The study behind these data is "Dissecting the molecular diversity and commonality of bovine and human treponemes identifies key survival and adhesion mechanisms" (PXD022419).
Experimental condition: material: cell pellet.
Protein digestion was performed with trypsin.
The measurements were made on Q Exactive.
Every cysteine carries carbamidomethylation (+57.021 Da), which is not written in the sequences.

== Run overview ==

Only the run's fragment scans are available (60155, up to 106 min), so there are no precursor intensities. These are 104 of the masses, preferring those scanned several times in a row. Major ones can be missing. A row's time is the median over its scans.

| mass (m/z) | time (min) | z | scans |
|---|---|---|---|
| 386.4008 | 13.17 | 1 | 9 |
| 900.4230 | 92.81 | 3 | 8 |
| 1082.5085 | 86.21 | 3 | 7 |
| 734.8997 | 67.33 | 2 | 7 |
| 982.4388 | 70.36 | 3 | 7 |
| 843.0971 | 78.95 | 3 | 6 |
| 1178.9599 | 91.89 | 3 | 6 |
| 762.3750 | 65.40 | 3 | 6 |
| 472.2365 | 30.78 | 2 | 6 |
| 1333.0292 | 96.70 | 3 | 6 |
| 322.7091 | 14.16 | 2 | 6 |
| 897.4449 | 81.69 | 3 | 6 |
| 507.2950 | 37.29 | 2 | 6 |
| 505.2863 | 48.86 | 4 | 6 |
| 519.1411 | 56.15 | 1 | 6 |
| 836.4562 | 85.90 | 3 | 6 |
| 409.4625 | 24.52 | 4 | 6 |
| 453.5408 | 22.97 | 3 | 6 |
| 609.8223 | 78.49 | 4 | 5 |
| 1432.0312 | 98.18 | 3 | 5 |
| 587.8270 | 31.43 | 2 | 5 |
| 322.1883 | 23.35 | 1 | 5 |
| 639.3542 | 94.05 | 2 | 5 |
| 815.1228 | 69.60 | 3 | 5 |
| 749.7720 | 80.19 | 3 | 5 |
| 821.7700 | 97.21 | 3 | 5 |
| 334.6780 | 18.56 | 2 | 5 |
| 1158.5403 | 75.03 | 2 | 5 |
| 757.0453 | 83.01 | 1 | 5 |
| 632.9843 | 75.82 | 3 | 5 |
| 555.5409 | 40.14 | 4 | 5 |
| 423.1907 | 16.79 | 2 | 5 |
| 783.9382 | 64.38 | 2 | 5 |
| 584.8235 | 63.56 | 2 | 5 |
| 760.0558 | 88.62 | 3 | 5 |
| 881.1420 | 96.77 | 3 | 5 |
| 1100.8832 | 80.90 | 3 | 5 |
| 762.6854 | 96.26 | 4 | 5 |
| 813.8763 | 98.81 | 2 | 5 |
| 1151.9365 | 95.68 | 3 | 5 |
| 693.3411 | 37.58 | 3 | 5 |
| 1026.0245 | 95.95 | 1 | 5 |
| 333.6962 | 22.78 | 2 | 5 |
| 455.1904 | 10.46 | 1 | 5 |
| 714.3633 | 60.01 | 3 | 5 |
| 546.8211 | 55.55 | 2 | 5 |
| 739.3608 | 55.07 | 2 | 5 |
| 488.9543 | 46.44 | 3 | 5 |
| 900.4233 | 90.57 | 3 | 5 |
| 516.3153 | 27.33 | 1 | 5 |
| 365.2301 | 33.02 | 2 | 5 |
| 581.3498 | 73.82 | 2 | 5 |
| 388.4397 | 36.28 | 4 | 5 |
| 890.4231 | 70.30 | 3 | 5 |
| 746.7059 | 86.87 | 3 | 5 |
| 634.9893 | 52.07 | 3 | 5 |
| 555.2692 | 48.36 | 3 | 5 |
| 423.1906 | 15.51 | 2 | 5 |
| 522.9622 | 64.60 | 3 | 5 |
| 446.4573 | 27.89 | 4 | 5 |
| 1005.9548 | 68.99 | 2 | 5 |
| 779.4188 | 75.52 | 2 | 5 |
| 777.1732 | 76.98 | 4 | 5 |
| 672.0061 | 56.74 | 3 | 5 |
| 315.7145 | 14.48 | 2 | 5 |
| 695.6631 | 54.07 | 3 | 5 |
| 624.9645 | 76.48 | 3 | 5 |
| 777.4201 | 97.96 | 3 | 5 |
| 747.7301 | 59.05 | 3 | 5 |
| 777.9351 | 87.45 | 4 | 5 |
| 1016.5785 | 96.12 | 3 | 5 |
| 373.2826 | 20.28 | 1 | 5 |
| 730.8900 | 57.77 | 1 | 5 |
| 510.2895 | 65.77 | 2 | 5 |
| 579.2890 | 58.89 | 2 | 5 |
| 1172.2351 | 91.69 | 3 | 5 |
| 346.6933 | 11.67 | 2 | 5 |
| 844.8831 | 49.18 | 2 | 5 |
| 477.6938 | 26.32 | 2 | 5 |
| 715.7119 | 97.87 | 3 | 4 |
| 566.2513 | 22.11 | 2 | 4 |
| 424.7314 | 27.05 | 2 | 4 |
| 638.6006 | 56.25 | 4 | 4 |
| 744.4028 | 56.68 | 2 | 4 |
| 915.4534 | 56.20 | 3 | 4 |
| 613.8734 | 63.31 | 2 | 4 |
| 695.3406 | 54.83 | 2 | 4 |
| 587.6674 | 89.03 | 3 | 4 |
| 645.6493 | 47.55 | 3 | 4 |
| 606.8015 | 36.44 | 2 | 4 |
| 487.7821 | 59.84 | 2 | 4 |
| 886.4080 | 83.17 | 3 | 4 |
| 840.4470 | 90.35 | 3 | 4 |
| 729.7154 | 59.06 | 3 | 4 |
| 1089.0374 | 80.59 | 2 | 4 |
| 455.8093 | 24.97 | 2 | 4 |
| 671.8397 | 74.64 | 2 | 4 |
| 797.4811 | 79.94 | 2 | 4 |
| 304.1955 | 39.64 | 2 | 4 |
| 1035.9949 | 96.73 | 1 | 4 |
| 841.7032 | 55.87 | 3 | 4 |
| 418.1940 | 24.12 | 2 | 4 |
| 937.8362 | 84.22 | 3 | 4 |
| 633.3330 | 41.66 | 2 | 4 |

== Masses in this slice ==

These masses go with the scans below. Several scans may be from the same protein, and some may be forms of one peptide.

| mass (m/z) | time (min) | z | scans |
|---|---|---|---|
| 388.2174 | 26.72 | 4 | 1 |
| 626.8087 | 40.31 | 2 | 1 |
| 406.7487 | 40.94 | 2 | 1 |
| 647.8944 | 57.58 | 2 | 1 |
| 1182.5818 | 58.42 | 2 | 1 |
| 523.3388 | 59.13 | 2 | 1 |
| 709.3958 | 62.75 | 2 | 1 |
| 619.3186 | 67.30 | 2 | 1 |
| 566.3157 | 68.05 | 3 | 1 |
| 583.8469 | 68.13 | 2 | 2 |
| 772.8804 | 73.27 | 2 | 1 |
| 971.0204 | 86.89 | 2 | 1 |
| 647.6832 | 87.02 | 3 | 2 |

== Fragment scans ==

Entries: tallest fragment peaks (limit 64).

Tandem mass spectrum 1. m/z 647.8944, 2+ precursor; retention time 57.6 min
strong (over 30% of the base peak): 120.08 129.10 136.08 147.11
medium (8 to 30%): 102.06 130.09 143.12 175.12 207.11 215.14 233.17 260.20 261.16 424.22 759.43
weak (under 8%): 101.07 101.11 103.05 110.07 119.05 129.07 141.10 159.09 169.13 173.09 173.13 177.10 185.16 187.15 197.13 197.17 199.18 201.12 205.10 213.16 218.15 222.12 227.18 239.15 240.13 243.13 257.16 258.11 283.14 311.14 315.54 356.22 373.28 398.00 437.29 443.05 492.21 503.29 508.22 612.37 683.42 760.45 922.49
Rank 1: KQEIIFYILK
Confidence: 0.99
Other candidates: none close
From: Transcription termination factor Rho (rho, A0A0B7H1W5, Treponema phagedenis)
Explained peaks: 101.07 = imm. Q, 101.11 = a1, 102.06 = imm. E, 120.08 = imm. F, 129.10 = y1-H2O, 130.09 = y1-NH3, 136.08 = imm. Y, 147.11 = y1, 199.18 = internal-II-CO, 215.14 = internal-EI-CO, 227.18 = internal-II, 233.17 = internal-IF-CO, 239.15 = b2-H2O, 240.13 = b2-NH3, 243.13 = internal-EI, 257.16 = b2, 258.11 = internal-QE, 260.20 = y2, 261.16 = internal-IF, 283.14 = internal-FY-CO, 311.14 = internal-FY, 356.22 = internal-EII, 373.28 = y3, 424.22 = internal-IFY, 503.29 = internal-EIIF, 612.37 = b5, 683.42 = y5, 759.43 = b6, 922.49 = b7

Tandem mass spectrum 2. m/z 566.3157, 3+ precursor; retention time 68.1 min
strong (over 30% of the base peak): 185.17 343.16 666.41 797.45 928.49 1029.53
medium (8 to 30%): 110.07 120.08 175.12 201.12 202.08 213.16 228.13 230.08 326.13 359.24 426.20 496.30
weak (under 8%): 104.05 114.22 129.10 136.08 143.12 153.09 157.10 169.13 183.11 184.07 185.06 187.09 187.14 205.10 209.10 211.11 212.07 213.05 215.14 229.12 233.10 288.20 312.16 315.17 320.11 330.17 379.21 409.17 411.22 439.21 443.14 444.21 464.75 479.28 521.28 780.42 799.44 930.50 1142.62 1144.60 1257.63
Rank 1: LVINDLTMMGLHALR
Confidence: 0.99
Other candidates: none close
From: Transcription termination factor Rho (rho, A0A0B7H1W5, Treponema phagedenis)
Explained peaks: 104.05 = imm. M, 110.07 = imm. H, 175.12 = y1, 185.17 = a2, 187.14 = internal-LT-CO, 201.12 = internal-DL-CO, 202.08 = internal-ND-CO, 205.10 = internal-TM-CO, 209.10 = internal-HA, 213.16 = b2, 215.14 = internal-LT, 228.13 = internal-IN, 229.12 = internal-DL, 230.08 = internal-ND, 233.10 = internal-TM, 288.20 = y2, 312.16 = internal-DLT-H2O, 330.17 = internal-DLT, 343.16 = internal-IND, 359.24 = y3, 379.21 = internal-GLHA, 444.21 = internal-NDLT, 464.75 = y8 2+, 479.28 = y4-NH3, 496.30 = y4, 666.41 = y6, 780.42 = y7-NH3, 797.45 = y7, 928.49 = y8, 1029.53 = y9, 1142.62 = y10

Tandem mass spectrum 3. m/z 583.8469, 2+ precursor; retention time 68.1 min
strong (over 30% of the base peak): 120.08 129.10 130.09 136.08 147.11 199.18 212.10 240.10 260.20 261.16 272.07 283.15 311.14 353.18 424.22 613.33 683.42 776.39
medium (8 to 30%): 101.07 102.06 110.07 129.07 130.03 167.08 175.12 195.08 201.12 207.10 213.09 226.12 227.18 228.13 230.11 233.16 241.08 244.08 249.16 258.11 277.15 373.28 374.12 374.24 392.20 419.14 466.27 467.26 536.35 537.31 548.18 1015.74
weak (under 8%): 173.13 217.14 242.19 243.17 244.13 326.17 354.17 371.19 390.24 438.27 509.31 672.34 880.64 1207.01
Compared with scan 1, the neutral mass is about 128.10 Da lighter. Recurring here: that scan's y1, y2, y3 and y5.
Rank 1: QEIIFYILK
Confidence: 0.99
Other candidates: none close
From: Transcription termination factor Rho (rho, A0A0B7H1W5, Treponema phagedenis)
Explained peaks: 101.07 = a1, 102.06 = imm. E, 120.08 = imm. F, 129.10 = y1-H2O, 130.09 = y1-NH3, 136.08 = imm. Y, 147.11 = y1, 199.18 = internal-II-CO, 227.18 = internal-II, 230.11 = a2, 233.16 = internal-IF-CO, 240.10 = b2-H2O, 241.08 = b2-NH3, 242.19 = y2-H2O, 243.17 = y2-NH3, 249.16 = internal-YI-CO, 258.11 = b2, 260.20 = y2, 261.16 = internal-IF, 277.15 = internal-YI, 283.15 = internal-FY-CO, 311.14 = internal-FY, 353.18 = b3-H2O, 354.17 = b3-NH3, 371.19 = b3, 373.28 = y3, 374.24 = internal-IIF, 390.24 = y6-NH3 2+, 424.22 = internal-IFY, 466.27 = b4-H2O, 536.35 = y4, 613.33 = b5-H2O, 683.42 = y5, 776.39 = b6-H2O

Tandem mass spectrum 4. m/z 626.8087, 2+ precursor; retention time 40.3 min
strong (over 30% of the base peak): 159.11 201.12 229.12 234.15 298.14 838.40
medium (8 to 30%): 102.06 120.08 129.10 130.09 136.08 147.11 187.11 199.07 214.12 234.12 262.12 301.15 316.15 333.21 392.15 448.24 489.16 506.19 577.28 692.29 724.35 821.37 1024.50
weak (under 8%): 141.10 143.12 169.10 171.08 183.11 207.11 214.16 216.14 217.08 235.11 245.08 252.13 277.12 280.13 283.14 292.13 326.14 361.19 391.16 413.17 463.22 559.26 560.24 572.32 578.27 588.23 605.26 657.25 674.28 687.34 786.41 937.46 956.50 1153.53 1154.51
Rank 1: VESVNFEDVSK
Confidence: 0.99
Other candidates: none close
From: Transcription termination factor Rho (rho, A0A0B7H1W5, Treponema phagedenis)
Explained peaks: 102.06 = imm. E, 120.08 = imm. F, 129.10 = y1-H2O, 130.09 = y1-NH3, 147.11 = y1, 159.11 = internal-SV-CO, 169.10 = internal-SV-H2O, 187.11 = internal-SV, 199.07 = internal-ES-H2O, 201.12 = a2, 214.12 = internal-VN, 216.14 = y2-H2O, 217.08 = internal-ES, 229.12 = b2, 234.12 = internal-NF-CO, 234.15 = y2, 245.08 = internal-ED, 262.12 = internal-NF, 277.12 = internal-FE, 283.14 = internal-SVN-H2O, 298.14 = b3-H2O, 301.15 = internal-SVN, 316.15 = b3, 333.21 = y3, 361.19 = internal-VNF, 391.16 = internal-NFE, 392.15 = internal-FED, 448.24 = y4, 506.19 = internal-NFED, 577.28 = y5, 724.35 = y6, 821.37 = y7-NH3, 838.40 = y7, 937.46 = y8, 1024.50 = y9

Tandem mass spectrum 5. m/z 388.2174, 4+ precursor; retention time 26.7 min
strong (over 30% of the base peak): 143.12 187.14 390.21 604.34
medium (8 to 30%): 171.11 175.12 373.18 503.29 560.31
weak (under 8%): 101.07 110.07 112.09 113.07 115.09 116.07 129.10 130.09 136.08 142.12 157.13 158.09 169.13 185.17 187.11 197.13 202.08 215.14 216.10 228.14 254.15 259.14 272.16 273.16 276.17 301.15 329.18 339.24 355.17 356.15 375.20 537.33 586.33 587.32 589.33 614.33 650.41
Rank 1: VLSGGVDSNALHRPK
Confidence: 0.60
Other candidates: none close
From: Transcription termination factor Rho (rho, A0A0B7H1W5, Treponema phagedenis), if the peptide is right
Explained peaks: 110.07 = imm. H, 112.09 = imm. R-NH3, 129.10 = y1-H2O, 130.09 = y1-NH3, 185.17 = a2, 537.33 = y4, 650.41 = y5

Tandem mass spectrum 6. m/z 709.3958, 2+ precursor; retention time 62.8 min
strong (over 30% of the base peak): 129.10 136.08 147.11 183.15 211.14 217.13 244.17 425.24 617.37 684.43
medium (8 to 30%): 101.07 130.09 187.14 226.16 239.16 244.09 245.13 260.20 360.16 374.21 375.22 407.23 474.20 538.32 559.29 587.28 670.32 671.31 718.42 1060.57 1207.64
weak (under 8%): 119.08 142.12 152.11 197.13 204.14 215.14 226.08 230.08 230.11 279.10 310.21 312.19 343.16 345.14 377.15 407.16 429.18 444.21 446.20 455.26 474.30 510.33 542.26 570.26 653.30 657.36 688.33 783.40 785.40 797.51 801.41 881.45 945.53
Rank 1: IPFDNLTPLYPK
Confidence: 0.99
Other candidates: none close
From: Transcription termination factor Rho (rho, A0A0B7H1W5, Treponema phagedenis)
Explained peaks: 129.10 = y1-H2O, 130.09 = y1-NH3, 136.08 = imm. Y, 147.11 = y1, 183.15 = a2, 187.14 = internal-LT-CO, 197.13 = internal-LT-H2O, 211.14 = b2, 215.14 = internal-LT, 217.13 = internal-PF-CO, 226.16 = y2-H2O, 230.08 = internal-DN, 244.17 = y2, 245.13 = internal-PF, 312.19 = internal-LTP, 343.16 = internal-DNL, 360.16 = internal-PFD, 374.21 = internal-PLY, 377.15 = internal-FDN, 407.23 = y3, 444.21 = internal-DNLT, 559.29 = a5, 570.26 = b5-NH3, 587.28 = b5, 617.37 = y5, 688.33 = internal-PFDNLT, 718.42 = y6, 783.40 = b7-H2O, 801.41 = b7, 881.45 = b8-NH3, 945.53 = y8, 1060.57 = y9, 1207.64 = y10

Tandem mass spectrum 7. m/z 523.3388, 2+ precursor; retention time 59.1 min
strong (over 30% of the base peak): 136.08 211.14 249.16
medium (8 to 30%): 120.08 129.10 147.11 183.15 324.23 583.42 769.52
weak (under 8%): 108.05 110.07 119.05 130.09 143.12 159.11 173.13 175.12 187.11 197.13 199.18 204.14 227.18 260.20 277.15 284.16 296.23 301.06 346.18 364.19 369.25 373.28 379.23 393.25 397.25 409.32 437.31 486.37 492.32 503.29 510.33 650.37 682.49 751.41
Rank 1: YISVPLIIK
Confidence: 0.99
Other candidates: none close
From: YbbR-like domain-containing protein (FUT82_13525, A0A0B7GU25, Treponema phagedenis)
Explained peaks: 129.10 = y1-H2O, 130.09 = y1-NH3, 136.08 = imm. Y, 147.11 = y1, 159.11 = internal-SV-CO, 183.15 = internal-PL-CO, 187.11 = internal-SV, 197.13 = internal-VP, 199.18 = internal-LI-CO, 211.14 = internal-PL, 227.18 = internal-LI, 249.16 = a2, 260.20 = y2, 277.15 = b2, 284.16 = internal-SVP, 324.23 = internal-PLI, 346.18 = b3-H2O, 364.19 = b3, 373.28 = y3, 397.25 = internal-ISVP, 437.31 = internal-PLII, 486.37 = y4, 583.42 = y5, 682.49 = y6, 769.52 = y7

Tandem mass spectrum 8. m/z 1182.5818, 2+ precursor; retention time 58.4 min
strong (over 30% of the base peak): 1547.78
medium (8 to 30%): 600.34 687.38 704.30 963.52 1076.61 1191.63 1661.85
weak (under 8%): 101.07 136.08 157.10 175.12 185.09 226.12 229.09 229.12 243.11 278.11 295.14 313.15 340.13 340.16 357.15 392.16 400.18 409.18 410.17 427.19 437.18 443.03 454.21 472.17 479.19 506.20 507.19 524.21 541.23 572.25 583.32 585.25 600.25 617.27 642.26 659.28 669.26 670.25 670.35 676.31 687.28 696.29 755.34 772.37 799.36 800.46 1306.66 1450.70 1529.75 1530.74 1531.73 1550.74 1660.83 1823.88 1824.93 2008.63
Rank 1: SPQNNYLPGSDDIYISPSQIR
Confidence: 0.99
Other candidates: none close
From: Transcription termination factor Rho (rho, A0A0B7H1W5, Treponema phagedenis)
Explained peaks: 101.07 = imm. Q, 136.08 = imm. Y, 157.10 = a2, 175.12 = y1, 185.09 = b2, 226.12 = internal-PQ, 229.09 = internal-NN, 229.12 = internal-DI, 243.11 = internal-QN, 278.11 = internal-NY, 295.14 = b3-H2O, 313.15 = b3, 340.16 = internal-PQN, 392.16 = internal-NNY, 409.18 = b4-H2O, 410.17 = b4-NH3, 427.19 = b4, 472.17 = internal-PGSDD, 524.21 = b5-NH3, 541.23 = b5, 583.32 = y5-NH3, 585.25 = internal-PGSDDI, 600.34 = y5, 670.35 = y6-NH3, 676.31 = a6, 687.28 = b6-NH3, 687.38 = y6, 704.30 = b6, 799.36 = b7-H2O, 800.46 = y7, 963.52 = y8, 1076.61 = y9, 1191.63 = y10, 1306.66 = y11, 1450.70 = y13, 1529.75 = y14-H2O, 1530.74 = y14-NH3, 1547.78 = y14, 1660.83 = y15, 1661.85 = y15 iso1

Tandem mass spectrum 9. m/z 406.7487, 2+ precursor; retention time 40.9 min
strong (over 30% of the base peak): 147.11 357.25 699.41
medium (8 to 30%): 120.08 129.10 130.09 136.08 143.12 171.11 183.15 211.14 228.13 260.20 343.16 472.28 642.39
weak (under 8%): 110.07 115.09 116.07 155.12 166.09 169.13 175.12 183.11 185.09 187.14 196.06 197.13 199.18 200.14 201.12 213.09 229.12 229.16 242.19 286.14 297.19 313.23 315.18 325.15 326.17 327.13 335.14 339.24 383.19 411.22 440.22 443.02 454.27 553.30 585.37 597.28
Rank 1: LGGIDPLK
Confidence: 0.99
Other candidates: none close
From: Flagellar biosynthesis anti-sigma factor FlgM (FUT82_01115, A0A0B7GVV8, Treponema phagedenis)
Explained peaks: 129.10 = y1-H2O, 130.09 = y1-NH3, 143.12 = a2, 147.11 = y1, 171.11 = b2, 183.15 = internal-PL-CO, 185.09 = internal-DP-CO, 200.14 = a3, 201.12 = internal-ID-CO, 211.14 = internal-PL, 213.09 = internal-DP, 228.13 = b3, 229.12 = internal-ID, 242.19 = y2-H2O, 260.20 = y2, 286.14 = internal-GID, 326.17 = internal-IDP, 339.24 = y3-H2O, 343.16 = internal-GGID, 357.25 = y3, 383.19 = internal-GIDP, 454.27 = y4-H2O, 472.28 = y4, 553.30 = b6, 585.37 = y5, 642.39 = y6, 699.41 = y7

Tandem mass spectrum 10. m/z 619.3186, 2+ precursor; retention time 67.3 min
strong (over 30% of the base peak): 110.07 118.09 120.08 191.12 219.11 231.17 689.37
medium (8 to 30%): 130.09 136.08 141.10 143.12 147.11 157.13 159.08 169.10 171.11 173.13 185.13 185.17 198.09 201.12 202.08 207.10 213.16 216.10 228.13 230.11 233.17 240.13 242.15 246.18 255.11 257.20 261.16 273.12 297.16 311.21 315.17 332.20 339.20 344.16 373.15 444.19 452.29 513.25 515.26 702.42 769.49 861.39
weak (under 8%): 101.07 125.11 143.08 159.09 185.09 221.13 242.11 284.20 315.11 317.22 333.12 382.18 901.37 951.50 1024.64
Rank 1: AFLNSMNTGALV
Confidence: 0.90
Other candidates: none close
From: Transcription termination factor Rho (rho, A0A0B7H1W5, Treponema phagedenis)
Explained peaks: 118.09 = y1, 120.08 = imm. F, 191.12 = a2, 213.16 = y2-H2O, 219.11 = b2, 230.11 = internal-TGA, 231.17 = y2, 242.15 = internal-GAL, 255.11 = internal-NTG-H2O, 273.12 = internal-NTG, 284.20 = y3-H2O, 297.16 = internal-LNS-H2O, 315.11 = internal-NSM-H2O, 315.17 = internal-LNS, 332.20 = b3, 333.12 = internal-NSM, 344.16 = internal-NTGA, 515.26 = b5-H2O, 861.39 = b8-H2O

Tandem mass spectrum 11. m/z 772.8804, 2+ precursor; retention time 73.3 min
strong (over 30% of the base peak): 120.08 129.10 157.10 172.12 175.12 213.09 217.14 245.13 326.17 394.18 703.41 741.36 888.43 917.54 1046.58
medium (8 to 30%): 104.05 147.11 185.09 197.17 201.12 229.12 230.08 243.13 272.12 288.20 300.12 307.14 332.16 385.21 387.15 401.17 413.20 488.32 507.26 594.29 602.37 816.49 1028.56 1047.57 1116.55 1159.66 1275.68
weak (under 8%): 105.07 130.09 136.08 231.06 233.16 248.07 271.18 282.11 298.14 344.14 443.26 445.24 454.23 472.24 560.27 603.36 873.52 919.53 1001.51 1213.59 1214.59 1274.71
Rank 1: MLSPDLFFSLSCK
Confidence: 0.99
Other candidates: none close
From: YbbR-like domain-containing protein (FUT82_13525, A0A0B7GU25, Treponema phagedenis)
Explained peaks: 104.05 = imm. M, 120.08 = imm. F, 129.10 = y1-H2O, 130.09 = y1-NH3, 147.11 = y1, 217.14 = a2, 245.13 = b2, 282.11 = internal-SPD-H2O, 300.12 = internal-SPD, 307.14 = y2, 326.17 = internal-PDL, 332.16 = b3, 394.18 = y3, 413.20 = internal-LSPD, 507.26 = y4, 594.29 = y5, 741.36 = y6, 888.43 = y7, 1001.51 = y8, 1116.55 = y9, 1213.59 = y10, 1214.59 = y10 iso1

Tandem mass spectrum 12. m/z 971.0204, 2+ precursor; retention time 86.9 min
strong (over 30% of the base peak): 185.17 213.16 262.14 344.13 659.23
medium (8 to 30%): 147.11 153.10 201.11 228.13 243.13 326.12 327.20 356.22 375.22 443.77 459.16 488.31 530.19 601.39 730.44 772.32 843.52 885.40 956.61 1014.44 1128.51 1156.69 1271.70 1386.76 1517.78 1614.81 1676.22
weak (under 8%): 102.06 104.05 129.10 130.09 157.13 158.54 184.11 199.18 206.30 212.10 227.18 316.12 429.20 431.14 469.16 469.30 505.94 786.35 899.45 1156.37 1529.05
Rank 1: VINPMDDAEIIELLIDK
Confidence: 0.99
Other candidates: none close
From: Transcription termination factor Rho (rho, A0A0B7H1W5, Treponema phagedenis)
Explained peaks: 102.06 = imm. E, 104.05 = imm. M, 129.10 = y1-H2O, 130.09 = y1-NH3, 147.11 = y1, 184.11 = internal-NP-CO, 185.17 = a2, 199.18 = internal-II-CO, 212.10 = internal-NP, 213.16 = b2, 227.18 = internal-II, 228.13 = internal-IN, 243.13 = internal-EI, 262.14 = y2, 316.12 = internal-DAE, 327.20 = b3, 344.13 = internal-PMD, 356.22 = internal-EII, 375.22 = y3, 431.14 = internal-DDAE, 459.16 = internal-PMDD, 469.30 = internal-IIEL, 488.31 = y4, 530.19 = internal-PMDDA, 601.39 = y5, 659.23 = internal-PMDDAE, 730.44 = y6, 843.52 = y7, 956.61 = y8, 1156.69 = y10, 1271.70 = y11, 1517.78 = y13, 1614.81 = y14

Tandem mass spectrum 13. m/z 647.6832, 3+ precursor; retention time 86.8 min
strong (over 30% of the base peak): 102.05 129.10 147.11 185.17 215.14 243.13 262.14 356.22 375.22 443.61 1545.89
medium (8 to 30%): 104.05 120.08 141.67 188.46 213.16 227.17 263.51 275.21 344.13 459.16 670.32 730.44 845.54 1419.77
Same neutral mass as scan 12, at another charge and at about the same time. Shared peaks include scan 12's b2, y1, y2, y3 and y6.
Rank 1: VINPMDDAEIIELLIDK
Confidence: 0.90
Other candidates: none close
From: Transcription termination factor Rho (rho, A0A0B7H1W5, Treponema phagedenis)
Explained peaks: 102.05 = imm. E, 104.05 = imm. M, 129.10 = y1-H2O, 147.11 = y1, 185.17 = a2, 213.16 = b2, 262.14 = y2, 344.13 = internal-PMD, 356.22 = internal-EII, 375.22 = y3, 459.16 = internal-PMDD, 670.32 = b6, 730.44 = y6

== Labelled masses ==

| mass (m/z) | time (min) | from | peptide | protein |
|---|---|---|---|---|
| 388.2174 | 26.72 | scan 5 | VLSGGVDSNALHRPK (uncertain) | rho, if the peptide is right |
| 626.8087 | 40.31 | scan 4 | VESVNFEDVSK | rho |
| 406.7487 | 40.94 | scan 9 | LGGIDPLK | Flagellar biosynthesis anti-sigma factor FlgM (A0A0B7GVV8) |
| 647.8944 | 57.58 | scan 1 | KQEIIFYILK | rho |
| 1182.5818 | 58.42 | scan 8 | SPQNNYLPGSDDIYISPSQIR | rho |
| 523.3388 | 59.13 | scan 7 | YISVPLIIK | YbbR-like domain-containing protein (A0A0B7GU25) |
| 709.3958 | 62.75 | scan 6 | IPFDNLTPLYPK | rho |
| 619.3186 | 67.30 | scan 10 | AFLNSMNTGALV | rho |
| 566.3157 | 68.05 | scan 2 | LVINDLTMMGLHALR | rho |
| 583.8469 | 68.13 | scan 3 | QEIIFYILK | rho |
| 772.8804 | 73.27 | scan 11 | MLSPDLFFSLSCK | YbbR-like domain-containing protein (A0A0B7GU25) |
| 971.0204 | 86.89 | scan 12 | VINPMDDAEIIELLIDK | rho |
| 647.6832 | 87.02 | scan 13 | VINPMDDAEIIELLIDK | rho |

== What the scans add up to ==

- Scans 1, 2, 3, 4, 6, 8, 10, 12 and 13: 8 peptides of Transcription termination factor Rho (rho, A0A0B7H1W5, Treponema phagedenis). These scans cover residues 107-121, 139-148, 175-195, 224-234, 239-250, 491-507 and 516-527 of its 527 residues. Scan 5 may belong here too.
- Scans 7 and 11: 2 peptides of YbbR-like domain-containing protein (FUT82_13525, A0A0B7GU25, Treponema phagedenis). These scans cover residues 40-48 and 264-276 of its 326 residues.